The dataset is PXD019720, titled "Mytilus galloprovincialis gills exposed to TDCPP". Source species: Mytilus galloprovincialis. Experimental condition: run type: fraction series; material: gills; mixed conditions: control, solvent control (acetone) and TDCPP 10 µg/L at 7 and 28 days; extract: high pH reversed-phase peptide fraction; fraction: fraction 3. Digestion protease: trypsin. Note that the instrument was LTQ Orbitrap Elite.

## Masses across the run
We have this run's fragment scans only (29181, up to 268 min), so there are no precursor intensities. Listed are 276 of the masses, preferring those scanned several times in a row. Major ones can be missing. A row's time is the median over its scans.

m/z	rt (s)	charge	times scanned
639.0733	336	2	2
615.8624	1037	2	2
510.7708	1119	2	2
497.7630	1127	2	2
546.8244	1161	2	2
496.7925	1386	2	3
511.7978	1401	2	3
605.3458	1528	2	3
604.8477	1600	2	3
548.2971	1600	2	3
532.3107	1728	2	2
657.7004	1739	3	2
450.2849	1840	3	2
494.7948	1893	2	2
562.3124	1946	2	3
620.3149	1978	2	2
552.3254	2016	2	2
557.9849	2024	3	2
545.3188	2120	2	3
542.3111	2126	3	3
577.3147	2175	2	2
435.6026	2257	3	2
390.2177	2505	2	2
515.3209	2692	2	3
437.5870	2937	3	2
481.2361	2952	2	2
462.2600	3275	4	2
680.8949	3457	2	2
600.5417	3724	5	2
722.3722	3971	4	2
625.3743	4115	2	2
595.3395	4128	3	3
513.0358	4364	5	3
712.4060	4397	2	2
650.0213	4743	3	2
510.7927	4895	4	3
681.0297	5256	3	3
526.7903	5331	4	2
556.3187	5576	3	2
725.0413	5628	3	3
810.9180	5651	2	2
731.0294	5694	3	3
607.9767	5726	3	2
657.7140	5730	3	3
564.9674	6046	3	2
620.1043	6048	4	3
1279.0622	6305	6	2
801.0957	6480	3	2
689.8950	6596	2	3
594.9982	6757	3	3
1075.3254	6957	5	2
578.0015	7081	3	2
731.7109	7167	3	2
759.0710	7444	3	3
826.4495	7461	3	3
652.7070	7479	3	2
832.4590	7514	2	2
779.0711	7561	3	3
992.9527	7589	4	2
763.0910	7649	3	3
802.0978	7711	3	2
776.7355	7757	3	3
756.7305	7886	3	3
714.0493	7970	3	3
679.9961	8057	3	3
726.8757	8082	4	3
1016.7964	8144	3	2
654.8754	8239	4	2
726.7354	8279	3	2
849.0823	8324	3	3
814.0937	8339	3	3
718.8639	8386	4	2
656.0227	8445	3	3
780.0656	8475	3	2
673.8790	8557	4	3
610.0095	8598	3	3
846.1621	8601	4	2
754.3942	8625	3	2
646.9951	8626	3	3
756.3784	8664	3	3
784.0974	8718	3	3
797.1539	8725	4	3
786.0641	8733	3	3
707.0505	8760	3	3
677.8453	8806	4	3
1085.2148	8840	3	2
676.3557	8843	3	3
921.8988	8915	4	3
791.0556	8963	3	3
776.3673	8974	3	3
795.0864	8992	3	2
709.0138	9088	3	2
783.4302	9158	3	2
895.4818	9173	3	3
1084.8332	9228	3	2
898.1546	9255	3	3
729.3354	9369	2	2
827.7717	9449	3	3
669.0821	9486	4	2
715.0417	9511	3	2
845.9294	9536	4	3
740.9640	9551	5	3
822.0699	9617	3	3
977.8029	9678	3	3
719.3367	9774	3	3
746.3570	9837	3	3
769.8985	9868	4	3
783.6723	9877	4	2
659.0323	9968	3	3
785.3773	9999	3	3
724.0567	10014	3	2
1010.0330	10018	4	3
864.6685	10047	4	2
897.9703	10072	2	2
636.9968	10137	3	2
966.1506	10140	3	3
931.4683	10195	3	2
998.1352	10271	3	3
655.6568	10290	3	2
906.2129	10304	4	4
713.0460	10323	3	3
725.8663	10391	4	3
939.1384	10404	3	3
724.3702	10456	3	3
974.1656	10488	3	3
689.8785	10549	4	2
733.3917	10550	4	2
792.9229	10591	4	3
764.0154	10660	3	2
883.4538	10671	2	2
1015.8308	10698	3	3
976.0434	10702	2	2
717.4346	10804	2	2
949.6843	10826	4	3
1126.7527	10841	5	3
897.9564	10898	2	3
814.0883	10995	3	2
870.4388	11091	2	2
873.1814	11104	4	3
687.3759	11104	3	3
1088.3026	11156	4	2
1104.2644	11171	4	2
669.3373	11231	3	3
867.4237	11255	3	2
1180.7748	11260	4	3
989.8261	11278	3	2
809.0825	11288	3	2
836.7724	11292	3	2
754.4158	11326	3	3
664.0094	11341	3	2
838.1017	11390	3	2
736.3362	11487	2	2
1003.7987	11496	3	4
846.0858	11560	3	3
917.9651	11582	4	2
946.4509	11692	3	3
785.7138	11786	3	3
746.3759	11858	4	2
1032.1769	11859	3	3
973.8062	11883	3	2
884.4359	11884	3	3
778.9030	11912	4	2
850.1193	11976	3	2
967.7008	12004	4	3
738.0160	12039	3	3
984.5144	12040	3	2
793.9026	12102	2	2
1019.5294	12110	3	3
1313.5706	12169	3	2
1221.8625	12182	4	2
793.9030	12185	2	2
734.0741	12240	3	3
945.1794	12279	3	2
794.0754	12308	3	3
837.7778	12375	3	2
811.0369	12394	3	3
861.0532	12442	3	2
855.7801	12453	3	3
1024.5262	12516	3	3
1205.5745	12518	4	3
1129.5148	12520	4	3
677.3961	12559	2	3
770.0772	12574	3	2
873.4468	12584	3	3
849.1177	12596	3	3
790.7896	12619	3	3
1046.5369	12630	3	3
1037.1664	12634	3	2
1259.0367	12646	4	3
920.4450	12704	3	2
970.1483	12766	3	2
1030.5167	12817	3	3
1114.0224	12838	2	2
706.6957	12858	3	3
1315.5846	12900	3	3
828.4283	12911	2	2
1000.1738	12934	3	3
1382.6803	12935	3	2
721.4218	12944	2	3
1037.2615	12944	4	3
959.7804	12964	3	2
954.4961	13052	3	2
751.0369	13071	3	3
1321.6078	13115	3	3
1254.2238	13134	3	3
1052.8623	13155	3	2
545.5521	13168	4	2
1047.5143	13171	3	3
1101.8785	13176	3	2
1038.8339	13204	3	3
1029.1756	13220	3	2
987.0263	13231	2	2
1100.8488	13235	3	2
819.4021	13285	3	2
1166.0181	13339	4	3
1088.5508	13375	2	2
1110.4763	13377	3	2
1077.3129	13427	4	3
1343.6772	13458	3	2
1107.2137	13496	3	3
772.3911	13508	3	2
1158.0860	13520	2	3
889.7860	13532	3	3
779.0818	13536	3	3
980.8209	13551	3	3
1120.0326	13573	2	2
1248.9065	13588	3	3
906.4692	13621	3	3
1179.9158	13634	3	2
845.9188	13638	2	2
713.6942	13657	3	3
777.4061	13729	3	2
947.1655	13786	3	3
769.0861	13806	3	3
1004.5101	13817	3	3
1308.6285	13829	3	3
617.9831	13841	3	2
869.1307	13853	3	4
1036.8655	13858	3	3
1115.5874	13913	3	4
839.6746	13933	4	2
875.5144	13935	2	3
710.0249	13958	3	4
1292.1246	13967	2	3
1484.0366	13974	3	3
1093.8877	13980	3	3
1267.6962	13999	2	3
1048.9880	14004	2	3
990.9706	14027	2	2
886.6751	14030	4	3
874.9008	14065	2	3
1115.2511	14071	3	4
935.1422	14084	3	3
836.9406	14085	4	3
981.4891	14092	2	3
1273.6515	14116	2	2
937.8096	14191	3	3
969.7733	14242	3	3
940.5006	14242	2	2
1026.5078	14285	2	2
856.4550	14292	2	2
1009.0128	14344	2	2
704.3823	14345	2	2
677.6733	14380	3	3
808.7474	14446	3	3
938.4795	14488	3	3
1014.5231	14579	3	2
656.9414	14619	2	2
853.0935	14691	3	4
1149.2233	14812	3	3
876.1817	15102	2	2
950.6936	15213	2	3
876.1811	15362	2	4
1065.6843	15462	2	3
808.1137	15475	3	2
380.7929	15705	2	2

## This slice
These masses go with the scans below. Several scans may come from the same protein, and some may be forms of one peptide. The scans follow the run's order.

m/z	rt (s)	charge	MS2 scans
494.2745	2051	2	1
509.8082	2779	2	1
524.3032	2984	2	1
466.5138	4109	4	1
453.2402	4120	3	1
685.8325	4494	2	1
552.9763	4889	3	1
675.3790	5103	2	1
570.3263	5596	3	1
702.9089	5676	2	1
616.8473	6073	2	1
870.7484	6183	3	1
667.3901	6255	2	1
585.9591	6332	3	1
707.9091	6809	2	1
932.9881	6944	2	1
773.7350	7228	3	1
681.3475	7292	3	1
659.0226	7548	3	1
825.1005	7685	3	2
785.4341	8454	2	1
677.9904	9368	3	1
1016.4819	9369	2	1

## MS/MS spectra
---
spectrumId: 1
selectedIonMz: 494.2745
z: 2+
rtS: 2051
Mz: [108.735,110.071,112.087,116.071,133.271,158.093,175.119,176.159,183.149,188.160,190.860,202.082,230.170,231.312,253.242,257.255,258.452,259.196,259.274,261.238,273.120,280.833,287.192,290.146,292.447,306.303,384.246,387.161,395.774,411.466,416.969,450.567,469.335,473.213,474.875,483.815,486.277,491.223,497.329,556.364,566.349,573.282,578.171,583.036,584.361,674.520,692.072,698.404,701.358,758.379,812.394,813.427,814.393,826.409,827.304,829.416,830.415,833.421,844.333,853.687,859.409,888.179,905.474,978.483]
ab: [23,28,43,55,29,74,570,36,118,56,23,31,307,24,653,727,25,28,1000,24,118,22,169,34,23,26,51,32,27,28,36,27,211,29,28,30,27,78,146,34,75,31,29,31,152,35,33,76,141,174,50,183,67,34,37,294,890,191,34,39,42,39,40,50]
Peak assignments: 175.119 is y1 +R | 290.146 is y2 +D | 491.223 is y4 +SN | 701.358 is y6 +PI | 287.192 is b1 +(+229.16)-G | 384.246 is b2 +P | 497.329 is b3 +I | 584.361 is b4 +S | 698.404 is b5 +N | 813.427 is b6 +D | 158.093 is y1-17 | 273.120 is y2-17 | 387.161 is y3-17 | 473.213 is y4-18 | 566.349 is b4-18 | 259.196 is a1 | 469.335 is a3 | 556.364 is a4 | 112.087 is immonium R-17 | 230.170 is cleaved tag
Candidates:
- (+229.16)-GPISNDR (prob. 95%)

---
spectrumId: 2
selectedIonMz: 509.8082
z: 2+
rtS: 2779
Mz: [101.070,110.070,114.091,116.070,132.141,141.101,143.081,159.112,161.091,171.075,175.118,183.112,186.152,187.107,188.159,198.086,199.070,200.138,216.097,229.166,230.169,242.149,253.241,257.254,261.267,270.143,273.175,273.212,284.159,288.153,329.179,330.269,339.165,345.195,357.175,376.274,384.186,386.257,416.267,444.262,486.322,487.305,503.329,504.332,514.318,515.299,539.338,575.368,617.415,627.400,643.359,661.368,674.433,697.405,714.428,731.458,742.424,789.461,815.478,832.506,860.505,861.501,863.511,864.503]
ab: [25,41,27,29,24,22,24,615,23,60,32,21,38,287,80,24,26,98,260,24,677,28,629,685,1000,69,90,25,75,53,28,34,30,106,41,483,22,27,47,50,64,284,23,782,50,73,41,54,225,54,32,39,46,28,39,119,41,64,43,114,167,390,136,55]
Peak assignments: 376.274 is y1 +K(+229.16) | 504.332 is y2 +Q | 617.415 is y3 +I | 731.458 is y4 +N | 832.506 is y5 +T | 187.107 is b2 +SV | 288.153 is b3 +T | 486.322 is y2-18 | 487.305 is y2-17 | 714.428 is y4-17 | 815.478 is y5-17 | 270.143 is b3-18 | 384.186 is b4-18 | 159.112 is a2 | 329.179 is internal-TNI | 101.070 is immonium Q | 230.169 is cleaved tag
Candidates:
- SVTNIQK(+229.16) (prob. 98%)

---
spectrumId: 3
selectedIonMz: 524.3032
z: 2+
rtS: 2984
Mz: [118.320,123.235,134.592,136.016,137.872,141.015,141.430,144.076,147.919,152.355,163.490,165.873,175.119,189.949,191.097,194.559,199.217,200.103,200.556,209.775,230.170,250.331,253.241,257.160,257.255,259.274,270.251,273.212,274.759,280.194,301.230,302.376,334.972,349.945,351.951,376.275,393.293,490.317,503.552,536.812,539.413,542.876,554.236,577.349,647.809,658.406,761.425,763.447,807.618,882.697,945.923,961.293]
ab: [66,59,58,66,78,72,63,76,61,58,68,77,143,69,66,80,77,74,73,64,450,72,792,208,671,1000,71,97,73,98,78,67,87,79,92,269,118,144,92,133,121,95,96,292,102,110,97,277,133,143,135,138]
Peak assignments: no assignments
Candidates: unidentified

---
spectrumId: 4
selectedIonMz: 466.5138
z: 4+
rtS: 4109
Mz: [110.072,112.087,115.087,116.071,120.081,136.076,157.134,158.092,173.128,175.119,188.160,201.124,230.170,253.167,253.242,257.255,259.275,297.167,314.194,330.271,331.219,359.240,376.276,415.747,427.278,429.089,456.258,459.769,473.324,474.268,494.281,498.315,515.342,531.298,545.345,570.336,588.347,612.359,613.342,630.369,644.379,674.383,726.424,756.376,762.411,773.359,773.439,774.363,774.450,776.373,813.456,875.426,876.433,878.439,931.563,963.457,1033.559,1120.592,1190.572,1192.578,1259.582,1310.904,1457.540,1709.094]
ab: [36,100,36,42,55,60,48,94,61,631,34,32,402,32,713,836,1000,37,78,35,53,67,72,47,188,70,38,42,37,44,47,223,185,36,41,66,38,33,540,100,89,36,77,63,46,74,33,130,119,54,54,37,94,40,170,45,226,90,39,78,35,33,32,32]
Peak assignments: 175.119 is y1 +R | 331.219 is y2 +R | 515.342 is y4 +AL | 630.369 is y5 +D | 415.747 is y7^2+ +SI | 459.769 is b4^2+ | 1033.559 is b5 +D | 1120.592 is b6 +S | 158.092 is y1-17 | 314.194 is y2-17 | 427.278 is y3-17 | 498.315 is y4-17 | 612.359 is y5-18 | 613.342 is y5-17 | 726.424 is y6-17 | 813.456 is y7-17 | 1259.582 is y11-17 | 456.258 is internal-DALR | 112.087 is immonium R-17 | 230.170 is cleaved tag
Candidates:
- (+229.16)-K(+229.16)TDDDSIDALRR (prob. 99%)

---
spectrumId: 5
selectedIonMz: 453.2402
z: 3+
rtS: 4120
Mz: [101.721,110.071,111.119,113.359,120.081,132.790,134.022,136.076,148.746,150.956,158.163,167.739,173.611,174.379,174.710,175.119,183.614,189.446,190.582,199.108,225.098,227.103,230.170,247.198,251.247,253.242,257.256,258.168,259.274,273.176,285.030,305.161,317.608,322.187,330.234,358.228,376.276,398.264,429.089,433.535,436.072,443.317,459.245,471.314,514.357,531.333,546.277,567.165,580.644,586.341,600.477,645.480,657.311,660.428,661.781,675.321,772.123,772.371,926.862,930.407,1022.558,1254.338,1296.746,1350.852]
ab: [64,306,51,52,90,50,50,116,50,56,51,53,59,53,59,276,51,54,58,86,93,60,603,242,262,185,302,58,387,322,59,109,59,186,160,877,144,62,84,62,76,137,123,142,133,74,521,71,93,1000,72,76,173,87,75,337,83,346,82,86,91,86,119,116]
Peak assignments: 175.119 is y1 +R | 322.187 is y2 +F | 459.245 is y3 +H | 546.277 is y4 +S | 675.321 is y5 +E | 772.371 is y6 +P | 358.228 is b1 +(+229.16)-Q | 471.314 is b2 +I | 586.341 is b3 +D | 305.161 is y2-17 | 657.311 is y5-18 | 330.234 is a1 | 443.317 is a2 | 199.108 is internal-PE-28 | 225.098 is internal-SH | 227.103 is internal-PE | 110.071 is immonium H | 120.081 is immonium F | 230.170 is cleaved tag
Candidates:
- (+229.16)-QIDPESHFR (prob. 99%)

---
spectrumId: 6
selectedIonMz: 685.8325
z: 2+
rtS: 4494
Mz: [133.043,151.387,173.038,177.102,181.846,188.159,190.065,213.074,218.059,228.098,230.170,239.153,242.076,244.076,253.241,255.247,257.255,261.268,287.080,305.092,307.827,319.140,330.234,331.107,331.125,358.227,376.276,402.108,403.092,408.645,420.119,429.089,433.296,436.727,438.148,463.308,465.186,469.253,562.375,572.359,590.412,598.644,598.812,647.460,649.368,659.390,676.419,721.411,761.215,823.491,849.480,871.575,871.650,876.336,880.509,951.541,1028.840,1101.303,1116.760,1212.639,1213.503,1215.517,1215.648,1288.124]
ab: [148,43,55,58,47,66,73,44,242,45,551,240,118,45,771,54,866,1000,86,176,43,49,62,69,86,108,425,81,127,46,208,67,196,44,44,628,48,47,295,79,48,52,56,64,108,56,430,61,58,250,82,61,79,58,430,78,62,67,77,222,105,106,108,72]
Peak assignments: 376.276 is y1 +K(+229.16) | 463.308 is y2 +S | 562.375 is y3 +V | 676.419 is y4 +N | 823.491 is y5 +F | 880.509 is y6 +G | 951.541 is y7 +A | 218.059 is b2 +C(+57.02)G | 305.092 is b3 +S | 420.119 is b4 +D | 659.390 is y4-17 | 287.080 is b3-18 | 402.108 is b4-18 | 133.043 is a1 | 190.065 is a2 | 319.140 is internal-GFN | 331.125 is internal-GSDA | 230.170 is cleaved tag
Candidates:
- C(+57.02)GSDAGFNVSK(+229.16) (prob. 99%)

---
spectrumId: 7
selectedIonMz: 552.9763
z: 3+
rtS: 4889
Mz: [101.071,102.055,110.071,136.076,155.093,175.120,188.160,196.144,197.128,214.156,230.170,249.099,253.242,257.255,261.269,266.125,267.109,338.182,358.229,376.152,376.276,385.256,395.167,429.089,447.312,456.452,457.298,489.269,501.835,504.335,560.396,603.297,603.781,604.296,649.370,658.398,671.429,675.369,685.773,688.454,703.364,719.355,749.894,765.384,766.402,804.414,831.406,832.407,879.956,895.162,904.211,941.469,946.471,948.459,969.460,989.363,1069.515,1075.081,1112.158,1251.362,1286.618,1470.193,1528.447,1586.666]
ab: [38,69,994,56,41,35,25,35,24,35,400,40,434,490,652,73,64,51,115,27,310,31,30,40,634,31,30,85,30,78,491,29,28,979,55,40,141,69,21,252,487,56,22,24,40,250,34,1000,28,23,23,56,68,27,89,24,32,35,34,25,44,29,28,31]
Peak assignments: 376.276 is y1 +K(+229.16) | 447.312 is y2 +A | 560.396 is y3 +I | 688.454 is y4 +Q | 358.229 is b1 +(+229.16)-Q | 489.269 is b2 +M | 604.296 is b3 +D | 703.364 is b4 +V | 832.407 is b5 +E | 969.460 is b6 +H | 671.429 is y4-17 | 675.369 is a4 | 804.414 is a5 | 941.469 is a6 | 249.099 is internal-EH-18 | 266.125 is internal-HQ | 267.109 is internal-EH | 395.167 is internal-EHQ | 101.071 is immonium Q | 102.055 is immonium E | 110.071 is immonium H | 230.170 is cleaved tag
Candidates:
- (+229.16)-QMDVEHQIAK(+229.16) (prob. 99%)

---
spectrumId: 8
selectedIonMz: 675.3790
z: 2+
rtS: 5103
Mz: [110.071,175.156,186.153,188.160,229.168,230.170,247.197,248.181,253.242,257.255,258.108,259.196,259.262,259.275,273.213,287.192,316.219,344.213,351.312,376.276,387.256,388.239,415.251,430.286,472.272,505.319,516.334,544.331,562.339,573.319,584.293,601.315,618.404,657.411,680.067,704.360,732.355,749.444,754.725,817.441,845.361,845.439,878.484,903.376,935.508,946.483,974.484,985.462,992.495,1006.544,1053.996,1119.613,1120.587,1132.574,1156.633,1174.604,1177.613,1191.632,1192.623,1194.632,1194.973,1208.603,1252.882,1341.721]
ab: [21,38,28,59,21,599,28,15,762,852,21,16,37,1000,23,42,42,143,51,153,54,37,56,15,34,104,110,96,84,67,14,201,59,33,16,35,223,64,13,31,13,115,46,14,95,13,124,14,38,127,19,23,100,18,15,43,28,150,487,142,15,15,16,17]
Peak assignments: 376.276 is y1 +K(+229.16) | 505.319 is y2 +E | 618.404 is y3 +I | 749.444 is y4 +M | 878.484 is y5 +E | 935.508 is y6 +G | 1006.544 is y7 +A | 344.213 is b1 +(+229.16)-N | 415.251 is b2 +A | 472.272 is b3 +G | 601.315 is b4 +E | 732.355 is b5 +M | 845.439 is b6 +I | 974.484 is b7 +E | 584.293 is b4-17 | 316.219 is a1 | 387.256 is a2 | 573.319 is a4 | 704.360 is a5 | 817.441 is a6 | 946.483 is a7 | 258.108 is internal-AGE | 230.170 is cleaved tag
Candidates:
- (+229.16)-NAGEMIEK(+229.16) (prob. 99%)

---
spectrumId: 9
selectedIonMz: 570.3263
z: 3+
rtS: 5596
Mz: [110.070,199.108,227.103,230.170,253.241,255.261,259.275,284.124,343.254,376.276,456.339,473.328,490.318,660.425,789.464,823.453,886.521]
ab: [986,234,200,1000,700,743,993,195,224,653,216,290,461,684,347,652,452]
Peak assignments: 376.276 is y1 +K(+229.16) | 490.318 is y2 +N | 660.425 is y4 +GL | 789.464 is y5 +E | 886.521 is y6 +P | 343.254 is b1 +(+229.16)-I | 456.339 is b2 +I | 823.453 is b5 +DHD | 199.108 is internal-PE-28 | 227.103 is internal-PE | 284.124 is internal-PEG | 110.070 is immonium H | 230.170 is cleaved tag
Candidates:
- (+229.16)-IIDHDPEGLNK(+229.16) (prob. 99%)

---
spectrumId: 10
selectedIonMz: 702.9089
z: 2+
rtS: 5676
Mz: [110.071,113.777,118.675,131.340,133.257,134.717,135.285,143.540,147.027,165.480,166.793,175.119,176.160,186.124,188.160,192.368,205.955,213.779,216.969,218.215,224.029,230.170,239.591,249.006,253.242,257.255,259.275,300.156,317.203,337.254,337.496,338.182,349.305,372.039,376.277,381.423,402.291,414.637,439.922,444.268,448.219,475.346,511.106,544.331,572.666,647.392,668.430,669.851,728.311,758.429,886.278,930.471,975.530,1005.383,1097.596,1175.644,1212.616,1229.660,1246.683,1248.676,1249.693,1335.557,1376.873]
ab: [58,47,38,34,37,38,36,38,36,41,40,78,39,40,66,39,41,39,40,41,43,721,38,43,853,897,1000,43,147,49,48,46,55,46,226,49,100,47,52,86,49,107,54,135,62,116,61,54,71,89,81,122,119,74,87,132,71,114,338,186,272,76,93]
Peak assignments: 376.277 is y1 +K(+229.16) | 475.346 is y2 +V | 647.392 is y4 +GD | 975.530 is y7 +NVD | 317.203 is b1 +(+229.16)-S | 544.331 is b3 +IN | 758.429 is b5 +VD | 930.471 is b7 +GD | 402.291 is a2 | 230.170 is cleaved tag
Candidates:
- (+229.16)-SINVDGDVK(+229.16) (prob. 90%)

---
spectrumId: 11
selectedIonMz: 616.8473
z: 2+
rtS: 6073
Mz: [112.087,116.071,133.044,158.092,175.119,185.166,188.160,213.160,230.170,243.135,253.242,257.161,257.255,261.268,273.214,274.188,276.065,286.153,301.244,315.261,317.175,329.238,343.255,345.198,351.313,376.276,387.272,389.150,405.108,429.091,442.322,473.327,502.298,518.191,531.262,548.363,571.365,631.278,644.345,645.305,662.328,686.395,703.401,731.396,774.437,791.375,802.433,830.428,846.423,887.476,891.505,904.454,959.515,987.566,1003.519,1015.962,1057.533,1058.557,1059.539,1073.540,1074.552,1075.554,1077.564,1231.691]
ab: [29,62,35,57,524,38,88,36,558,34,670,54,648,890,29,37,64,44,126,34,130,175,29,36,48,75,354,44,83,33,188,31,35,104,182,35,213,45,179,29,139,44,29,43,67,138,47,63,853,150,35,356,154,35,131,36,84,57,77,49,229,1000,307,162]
Peak assignments: 175.119 is y1 +R | 274.188 is y2 +V | 387.272 is y3 +I | 502.298 is y4 +D | 662.328 is y5 +C(+57.02) | 791.375 is y6 +E | 904.454 is y7 +I | 329.238 is b1 +(+229.16)-V | 442.322 is b2 +I | 571.365 is b3 +E | 731.396 is b4 +C(+57.02) | 846.423 is b5 +D | 959.515 is b6 +I | 158.092 is y1-17 | 257.161 is y2-17 | 645.305 is y5-17 | 301.244 is a1 | 703.401 is a4 | 389.150 is internal-C(+57.02)DI | 405.108 is internal-EC(+57.02)D | 518.191 is internal-IEC(+57.02)D | 112.087 is immonium R-17 | 133.044 is immonium C(cam) | 230.170 is cleaved tag
Candidates:
- (+229.16)-VIEC(+57.02)DIVR (prob. 99%)

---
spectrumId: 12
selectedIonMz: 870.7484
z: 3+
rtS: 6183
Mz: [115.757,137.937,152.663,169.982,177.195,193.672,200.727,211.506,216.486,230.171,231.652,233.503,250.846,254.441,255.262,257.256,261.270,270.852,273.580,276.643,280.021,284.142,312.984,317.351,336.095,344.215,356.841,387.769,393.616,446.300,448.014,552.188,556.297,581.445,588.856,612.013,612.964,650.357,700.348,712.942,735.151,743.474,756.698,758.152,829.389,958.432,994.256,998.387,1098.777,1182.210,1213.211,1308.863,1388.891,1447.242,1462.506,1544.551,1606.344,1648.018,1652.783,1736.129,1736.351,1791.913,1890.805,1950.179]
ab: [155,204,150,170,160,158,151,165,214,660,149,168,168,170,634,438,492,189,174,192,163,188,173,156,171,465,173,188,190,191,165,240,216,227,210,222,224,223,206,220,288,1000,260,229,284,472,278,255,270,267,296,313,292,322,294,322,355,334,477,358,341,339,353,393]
Peak assignments: 743.474 is y4 | 344.215 is b1 +(+229.16)-N | 556.297 is b3 +PD | 700.348 is b5 +GS | 829.389 is b6 +E | 958.432 is b7 +E | 230.171 is cleaved tag
Candidates:
- (+229.16)-NPDGSEEPWC(+57.02)YTSDPNK(+229.16)R (prob. 90%)

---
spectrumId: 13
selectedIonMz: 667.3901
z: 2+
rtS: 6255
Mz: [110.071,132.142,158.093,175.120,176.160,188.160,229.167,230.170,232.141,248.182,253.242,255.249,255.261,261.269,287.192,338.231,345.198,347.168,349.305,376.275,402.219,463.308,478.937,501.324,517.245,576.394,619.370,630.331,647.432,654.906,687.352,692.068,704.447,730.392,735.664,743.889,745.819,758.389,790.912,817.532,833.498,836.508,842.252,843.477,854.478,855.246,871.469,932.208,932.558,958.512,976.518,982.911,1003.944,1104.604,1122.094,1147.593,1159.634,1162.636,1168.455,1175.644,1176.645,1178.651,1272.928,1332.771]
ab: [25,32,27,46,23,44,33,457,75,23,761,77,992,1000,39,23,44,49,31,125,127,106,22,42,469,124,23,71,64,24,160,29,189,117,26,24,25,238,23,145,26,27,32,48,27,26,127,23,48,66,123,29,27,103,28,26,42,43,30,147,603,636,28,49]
Peak assignments: 376.275 is y1 +K(+229.16) | 463.308 is y2 +S | 576.394 is y3 +L | 647.432 is y4 +A | 704.447 is y5 +G | 817.532 is y6 +L | 932.558 is y7 +D | 287.192 is b1 +(+229.16)-G | 402.219 is b2 +D | 517.245 is b3 +D | 630.331 is b4 +L | 687.352 is b5 +G | 758.389 is b6 +A | 871.469 is b7 +L | 958.512 is b8 +S | 730.392 is a6 | 843.477 is a7 | 230.170 is cleaved tag
Candidates:
- (+229.16)-GDDLGALSK(+229.16) (prob. 99%)

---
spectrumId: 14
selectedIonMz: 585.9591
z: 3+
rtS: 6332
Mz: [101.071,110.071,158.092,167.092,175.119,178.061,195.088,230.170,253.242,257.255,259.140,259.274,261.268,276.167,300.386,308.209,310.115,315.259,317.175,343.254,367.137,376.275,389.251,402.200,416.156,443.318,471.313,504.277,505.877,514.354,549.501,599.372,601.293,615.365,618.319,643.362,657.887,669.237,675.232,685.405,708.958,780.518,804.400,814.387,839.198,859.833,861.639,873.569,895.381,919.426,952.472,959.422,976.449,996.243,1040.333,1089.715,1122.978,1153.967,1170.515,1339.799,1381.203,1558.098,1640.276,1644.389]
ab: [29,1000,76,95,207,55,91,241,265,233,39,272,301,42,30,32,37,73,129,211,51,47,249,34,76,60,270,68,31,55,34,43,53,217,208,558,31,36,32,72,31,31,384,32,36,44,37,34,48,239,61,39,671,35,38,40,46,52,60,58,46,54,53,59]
Peak assignments: 175.119 is y1 +R | 276.167 is y2 +T | 389.251 is y3 +L | 504.277 is y4 +D | 618.319 is y5 +N | 804.400 is y6 +W | 919.426 is y7 +D | 976.449 is y8 +G | 343.254 is b1 +(+229.16)-L | 471.313 is b2 +Q | 643.362 is b4 +N(+0.98)G | 952.472 is b7 +HGD | 158.092 is y1-17 | 259.140 is y2-17 | 601.293 is y5-17 | 959.422 is y8-17 | 315.259 is a1 | 443.318 is a2 | 615.365 is a4 | 167.092 is internal-GH-28 | 195.088 is internal-GH | 310.115 is internal-N(+0.98)GH | 367.137 is internal-N(+0.98)GHG | 416.156 is internal-DWN | 101.071 is immonium Q | 110.071 is immonium H | 230.170 is cleaved tag
Candidates:
- (+229.16)-LQN(+0.98)GHGDWNDLTR (prob. 90%)

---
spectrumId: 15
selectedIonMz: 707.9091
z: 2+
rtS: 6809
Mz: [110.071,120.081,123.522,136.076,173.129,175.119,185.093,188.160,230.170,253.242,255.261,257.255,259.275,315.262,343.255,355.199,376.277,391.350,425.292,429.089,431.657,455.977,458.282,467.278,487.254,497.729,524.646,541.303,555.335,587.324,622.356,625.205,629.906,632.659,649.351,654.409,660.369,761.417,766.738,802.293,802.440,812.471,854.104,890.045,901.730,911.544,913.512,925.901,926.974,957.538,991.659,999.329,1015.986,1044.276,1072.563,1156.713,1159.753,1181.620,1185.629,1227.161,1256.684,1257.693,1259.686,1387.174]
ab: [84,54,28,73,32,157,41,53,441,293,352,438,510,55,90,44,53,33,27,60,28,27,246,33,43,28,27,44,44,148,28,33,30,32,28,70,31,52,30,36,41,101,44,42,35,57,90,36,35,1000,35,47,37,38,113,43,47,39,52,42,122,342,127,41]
Peak assignments: 175.119 is y1 +R | 660.369 is y6 | 761.417 is y7 +T | 957.538 is y9 +PV | 1072.563 is y10 +D | 343.255 is b1 +(+229.16)-L | 458.282 is b2 +D | 555.335 is b3 +P | 654.409 is b4 +V | 812.471 is b6 +TG | 911.544 is b7 +V | 487.254 is y4-17 | 315.262 is a1 | 355.199 is internal-PVTG | 230.170 is cleaved tag
Candidates:
- (+229.16)-LDPVTGVTVER (prob. 99%)

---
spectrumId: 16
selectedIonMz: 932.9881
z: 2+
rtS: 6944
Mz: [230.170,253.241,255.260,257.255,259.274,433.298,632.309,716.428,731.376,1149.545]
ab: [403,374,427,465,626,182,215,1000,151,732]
Peak assignments: 433.298 is y2 +GK(+229.16) | 716.428 is y4 +PW | 632.309 is b4 | 731.376 is b5 +V | 1149.545 is b9 | 230.170 is cleaved tag
Candidates:
- (+229.16)-SGEEVTTTDPWGK(+229.16) (prob. 90%)

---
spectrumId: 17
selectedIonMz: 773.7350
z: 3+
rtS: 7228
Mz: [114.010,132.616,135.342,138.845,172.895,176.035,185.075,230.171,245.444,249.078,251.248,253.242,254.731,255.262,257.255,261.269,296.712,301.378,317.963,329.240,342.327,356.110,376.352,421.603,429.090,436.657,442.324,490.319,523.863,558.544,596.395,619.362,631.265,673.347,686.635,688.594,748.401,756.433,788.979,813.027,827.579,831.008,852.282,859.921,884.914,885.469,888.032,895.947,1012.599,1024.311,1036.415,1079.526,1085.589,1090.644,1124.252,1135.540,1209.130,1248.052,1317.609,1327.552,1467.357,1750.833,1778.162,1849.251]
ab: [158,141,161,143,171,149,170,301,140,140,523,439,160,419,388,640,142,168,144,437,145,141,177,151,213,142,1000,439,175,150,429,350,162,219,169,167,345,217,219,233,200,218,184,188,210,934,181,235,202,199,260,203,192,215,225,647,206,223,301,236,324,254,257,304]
Peak assignments: 490.319 is y3 +GGK(+229.16) | 619.362 is y4 +E | 748.401 is y5 +E | 1135.540 is y9 | 329.240 is b1 +(+229.16)-V | 442.324 is b2 +I | 596.395 is b4 +PG | 756.433 is b5 +C(+57.02) | 885.469 is b6 +E | 1085.589 is b8 +VT | 230.171 is cleaved tag
Candidates:
- (+229.16)-VIPGC(+57.02)EVTVGSDQEEGGK(+229.16) (prob. 99%)

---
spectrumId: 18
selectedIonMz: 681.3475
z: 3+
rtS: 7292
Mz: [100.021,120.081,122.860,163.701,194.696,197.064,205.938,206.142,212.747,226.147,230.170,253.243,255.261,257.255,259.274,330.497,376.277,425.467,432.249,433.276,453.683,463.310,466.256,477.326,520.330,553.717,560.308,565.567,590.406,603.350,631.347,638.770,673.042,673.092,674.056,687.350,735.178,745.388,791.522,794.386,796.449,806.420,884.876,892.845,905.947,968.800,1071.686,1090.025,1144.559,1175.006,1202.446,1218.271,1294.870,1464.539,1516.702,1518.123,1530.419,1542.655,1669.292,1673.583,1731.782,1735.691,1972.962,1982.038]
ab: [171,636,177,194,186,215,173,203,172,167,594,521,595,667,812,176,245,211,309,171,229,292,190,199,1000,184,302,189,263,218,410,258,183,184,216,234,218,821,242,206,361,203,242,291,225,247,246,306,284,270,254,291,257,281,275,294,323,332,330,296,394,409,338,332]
Peak assignments: 376.277 is y1 +K(+229.16) | 463.310 is y2 +S | 520.330 is y3 +G | 796.449 is y5 +FE | 432.249 is b2 +(+229.16)-MA | 560.308 is b3 +Q | 631.347 is b4 +A | 745.388 is b5 +N | 603.350 is a4 | 120.081 is immonium F | 230.170 is cleaved tag
Candidates:
- (+229.16)-MAQANLDGTDFEGSK(+229.16) (prob. 99%)

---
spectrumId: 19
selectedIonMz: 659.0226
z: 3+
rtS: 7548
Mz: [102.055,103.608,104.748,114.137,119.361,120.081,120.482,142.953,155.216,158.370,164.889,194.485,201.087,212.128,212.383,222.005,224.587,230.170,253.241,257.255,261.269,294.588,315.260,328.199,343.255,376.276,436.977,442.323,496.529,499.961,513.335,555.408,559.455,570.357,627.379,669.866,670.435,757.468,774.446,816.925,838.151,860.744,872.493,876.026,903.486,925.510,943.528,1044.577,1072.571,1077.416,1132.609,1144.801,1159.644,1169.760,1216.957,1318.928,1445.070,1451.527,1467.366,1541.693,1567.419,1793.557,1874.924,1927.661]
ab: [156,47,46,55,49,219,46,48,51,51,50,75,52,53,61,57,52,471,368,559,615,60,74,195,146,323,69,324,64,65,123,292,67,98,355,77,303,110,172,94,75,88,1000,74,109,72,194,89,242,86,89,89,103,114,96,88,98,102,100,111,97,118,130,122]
Peak assignments: 376.276 is y1 +K(+229.16) | 513.335 is y2 +H | 570.357 is y3 +G | 627.379 is y4 +G | 774.446 is y5 +F | 903.486 is y6 +E | 343.255 is b1 +(+229.16)-L | 442.323 is b2 +V | 555.408 is b3 +L | 670.435 is b4 +D | 757.468 is b5 +S | 872.493 is b6 +D | 943.528 is b7 +A | 1072.571 is b8 +E | 925.510 is b7-18 | 315.260 is a1 | 1044.577 is a8 | 201.087 is internal-AE | 102.055 is immonium E | 120.081 is immonium F | 230.170 is cleaved tag
Candidates:
- (+229.16)-LVLDSDAEEFGGHK(+229.16) (prob. 99%)

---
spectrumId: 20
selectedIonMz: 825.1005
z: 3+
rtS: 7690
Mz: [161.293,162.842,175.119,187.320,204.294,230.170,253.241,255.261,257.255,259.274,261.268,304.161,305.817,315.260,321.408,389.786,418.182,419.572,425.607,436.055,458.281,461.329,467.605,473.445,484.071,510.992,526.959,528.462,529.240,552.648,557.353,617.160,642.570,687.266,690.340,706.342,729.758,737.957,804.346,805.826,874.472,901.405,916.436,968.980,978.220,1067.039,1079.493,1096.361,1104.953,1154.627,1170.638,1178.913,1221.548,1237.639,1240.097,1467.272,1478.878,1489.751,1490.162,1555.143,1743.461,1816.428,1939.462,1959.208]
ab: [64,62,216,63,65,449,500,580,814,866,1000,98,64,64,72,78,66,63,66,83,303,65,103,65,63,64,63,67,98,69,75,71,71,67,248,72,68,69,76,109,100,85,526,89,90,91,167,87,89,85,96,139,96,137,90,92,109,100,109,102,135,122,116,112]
Peak assignments: 175.119 is y1 +R | 304.161 is y2 +E | 690.340 is y6 | 916.436 is y8 +PE | 1079.493 is y9 +Y | 458.281 is b2 +(+229.16)-LD | 557.353 is b3 +V | 874.472 is b6 +TSE | 315.260 is a1 | 230.170 is cleaved tag
Candidates:
- (+229.16)-LDVTSEYK(+229.16)YPEGSLEER (prob. 99%)

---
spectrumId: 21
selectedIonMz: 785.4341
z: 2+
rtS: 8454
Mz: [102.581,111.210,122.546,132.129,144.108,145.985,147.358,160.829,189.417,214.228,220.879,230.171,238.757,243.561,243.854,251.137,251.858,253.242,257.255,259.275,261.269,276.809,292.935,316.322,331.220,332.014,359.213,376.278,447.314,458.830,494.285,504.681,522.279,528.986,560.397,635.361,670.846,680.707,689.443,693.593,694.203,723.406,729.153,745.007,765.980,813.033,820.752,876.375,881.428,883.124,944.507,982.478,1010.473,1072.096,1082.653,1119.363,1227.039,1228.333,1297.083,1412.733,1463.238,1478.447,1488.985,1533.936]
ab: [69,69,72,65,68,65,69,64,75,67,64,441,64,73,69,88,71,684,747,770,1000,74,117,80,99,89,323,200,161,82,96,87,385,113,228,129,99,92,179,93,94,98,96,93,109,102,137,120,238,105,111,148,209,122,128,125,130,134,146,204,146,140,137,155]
Peak assignments: 376.278 is y1 +K(+229.16) | 447.314 is y2 +A | 560.397 is y3 +I | 689.443 is y4 +E | 359.213 is b1 +(+229.16)-E | 522.279 is b2 +Y | 635.361 is b3 +I | 881.428 is b5 +MD | 1010.473 is b6 +E | 331.220 is a1 | 494.285 is a2 | 982.478 is a6 | 230.171 is cleaved tag
Candidates:
- (+229.16)-EYIMDEIAK(+229.16) (prob. 99%)

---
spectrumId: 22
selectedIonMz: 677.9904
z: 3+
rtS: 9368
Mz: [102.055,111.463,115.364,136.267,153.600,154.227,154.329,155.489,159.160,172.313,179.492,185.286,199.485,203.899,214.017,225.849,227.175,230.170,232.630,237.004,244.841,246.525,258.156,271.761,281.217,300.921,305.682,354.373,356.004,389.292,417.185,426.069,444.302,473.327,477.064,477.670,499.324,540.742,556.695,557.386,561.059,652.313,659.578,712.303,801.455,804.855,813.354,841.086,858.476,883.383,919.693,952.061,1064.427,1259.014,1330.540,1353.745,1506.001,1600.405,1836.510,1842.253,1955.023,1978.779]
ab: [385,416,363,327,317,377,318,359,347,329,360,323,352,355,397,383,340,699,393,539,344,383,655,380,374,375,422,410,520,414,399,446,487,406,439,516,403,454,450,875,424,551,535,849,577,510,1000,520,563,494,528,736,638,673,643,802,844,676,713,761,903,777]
Peak assignments: 712.303 is y5 | 813.354 is y6 +T | 444.302 is b2 +(+229.16)-LT | 557.386 is b3 +L | 801.455 is b5 +ED | 858.476 is b6 +G | 258.156 is y2-18 | 102.055 is immonium E | 230.170 is cleaved tag
Candidates:
- (+229.16)-LTLEDGTEMTC(+57.02)EFTR (prob. 90%)

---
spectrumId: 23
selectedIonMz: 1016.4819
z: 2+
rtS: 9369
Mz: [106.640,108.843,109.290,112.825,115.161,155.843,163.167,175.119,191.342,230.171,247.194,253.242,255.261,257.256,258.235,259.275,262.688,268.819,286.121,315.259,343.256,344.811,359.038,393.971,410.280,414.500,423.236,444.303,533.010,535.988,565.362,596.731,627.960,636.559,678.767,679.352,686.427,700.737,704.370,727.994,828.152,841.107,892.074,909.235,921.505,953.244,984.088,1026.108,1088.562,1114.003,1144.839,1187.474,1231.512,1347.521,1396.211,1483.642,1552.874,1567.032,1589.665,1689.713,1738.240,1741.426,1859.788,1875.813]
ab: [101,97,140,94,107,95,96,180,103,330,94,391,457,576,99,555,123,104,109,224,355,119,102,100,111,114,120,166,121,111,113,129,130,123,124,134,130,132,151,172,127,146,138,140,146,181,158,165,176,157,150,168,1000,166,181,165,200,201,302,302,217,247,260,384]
Peak assignments: 175.119 is y1 +R | 423.236 is y3 +FT | 1231.512 is y10 | 1689.713 is y14 | 343.256 is b1 +(+229.16)-L | 444.303 is b2 +T | 686.427 is b4 +LE | 1088.562 is b8 | 315.259 is a1 | 230.171 is cleaved tag
Candidates:
- (+229.16)-LTLEDGTEMTC(+57.02)EFTR (prob. 99%)

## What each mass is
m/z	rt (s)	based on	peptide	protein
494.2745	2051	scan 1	(+229.16)-GPISNDR	RNA-binding protein 4 (A0A8B6F942)
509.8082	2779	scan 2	SVTNIQK(+229.16)	ATP synthase subunit gamma (A0A8B6GU32)
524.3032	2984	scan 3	unlabelled	-
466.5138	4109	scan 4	(+229.16)-K(+229.16)TDDDSIDALRR	Uncharacterized protein (A0A8B6HDP9)
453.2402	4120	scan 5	(+229.16)-QIDPESHFR	BEACH-type PH domain-containing protein (A0A8B6HF22)
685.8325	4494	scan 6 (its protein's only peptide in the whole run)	C(+57.02)GSDAGFNVSK(+229.16)	Uncharacterized protein (A0A8B6CCQ9) (rests on one peptide)
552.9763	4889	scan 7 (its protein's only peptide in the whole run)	(+229.16)-QMDVEHQIAK(+229.16)	T-complex protein 1 subunit epsilon (A0A8B6BGH3) (rests on one peptide)
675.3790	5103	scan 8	(+229.16)-NAGEMIEK(+229.16)	ATP synthase subunit gamma (A0A8B6GU32)
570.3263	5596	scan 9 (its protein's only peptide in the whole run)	(+229.16)-IIDHDPEGLNK(+229.16)	Phosphoinositide phospholipase C (A0A8B6FRC2) (rests on one peptide)
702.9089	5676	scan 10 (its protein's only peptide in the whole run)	(+229.16)-SINVDGDVK(+229.16)	RING-type E3 ubiquitin transferase (A0A8B6CCB1) (rests on one peptide)
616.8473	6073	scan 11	(+229.16)-VIEC(+57.02)DIVR	RNA-binding protein 4 (A0A8B6F942)
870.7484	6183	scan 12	(+229.16)-NPDGSEEPWC(+57.02)YTSDPNK(+229.16)R	Plasminogen (A0A8B6E894)
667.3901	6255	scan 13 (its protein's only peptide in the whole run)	(+229.16)-GDDLGALSK(+229.16)	RIIa domain-containing protein (A0A8B6C694) (rests on one peptide)
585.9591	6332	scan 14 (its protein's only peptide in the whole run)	(+229.16)-LQN(+0.98)GHGDWNDLTR	RING-type E3 ubiquitin transferase (A0A8B6CCB1) (rests on one peptide)
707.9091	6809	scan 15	(+229.16)-LDPVTGVTVER	BEACH-type PH domain-containing protein (A0A8B6HF22)
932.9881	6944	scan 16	(+229.16)-SGEEVTTTDPWGK(+229.16)	Uncharacterized protein (A0A8B6BK61)
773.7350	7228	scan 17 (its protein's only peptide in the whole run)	(+229.16)-VIPGC(+57.02)EVTVGSDQEEGGK(+229.16)	Uncharacterized protein (A0A8B6EWP1) (rests on one peptide)
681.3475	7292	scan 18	(+229.16)-MAQANLDGTDFEGSK(+229.16)	RNA-binding protein 4 (A0A8B6F942)
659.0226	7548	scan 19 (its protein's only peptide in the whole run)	(+229.16)-LVLDSDAEEFGGHK(+229.16)	1,4-alpha-glucan branching enzyme (A0A8B6FC58) (rests on one peptide)
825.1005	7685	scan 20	(+229.16)-LDVTSEYK(+229.16)YPEGSLEER	protein-glutamine gamma-glutamyltransferase (A0A8B6FD26)
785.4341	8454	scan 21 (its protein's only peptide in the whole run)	(+229.16)-EYIMDEIAK(+229.16)	Uncharacterized protein (A0A8B6ECQ5) (rests on one peptide)
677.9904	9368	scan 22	(+229.16)-LTLEDGTEMTC(+57.02)EFTR	Uncharacterized protein (A0A8B6BK61)
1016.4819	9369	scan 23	(+229.16)-LTLEDGTEMTC(+57.02)EFTR	Uncharacterized protein (A0A8B6BK61)

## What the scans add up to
- Scans 1, 11 and 18: 3 peptides of RNA-binding protein 4 (MGAL_10B054948, A0A8B6F942). These scans cover residues 40-47, 62-76 and 114-120 of its 255 residues.
- Scans 2 and 8: 2 peptides of ATP synthase subunit gamma (MGAL_10B036546, A0A8B6GU32). These scans cover residues 30-36 and 255-262 of its 289 residues.
- Scans 5 and 15: 2 peptides of BEACH-type PH domain-containing protein (MGAL_10B016791, A0A8B6HF22). These scans cover residues 213-223 and 782-790 of its 1906 residues.
- Scans 10 and 14: 2 peptides of RING-type E3 ubiquitin transferase (MGAL_10B063918, A0A8B6CCB1). These scans cover residues 798-810 and 821-829 of its 1340 residues.
- Scans 16, 22 and 23: 2 peptides of Uncharacterized protein (MGAL_10B067292, A0A8B6BK61). These scans cover residues 69-81 and 125-139 of its 141 residues.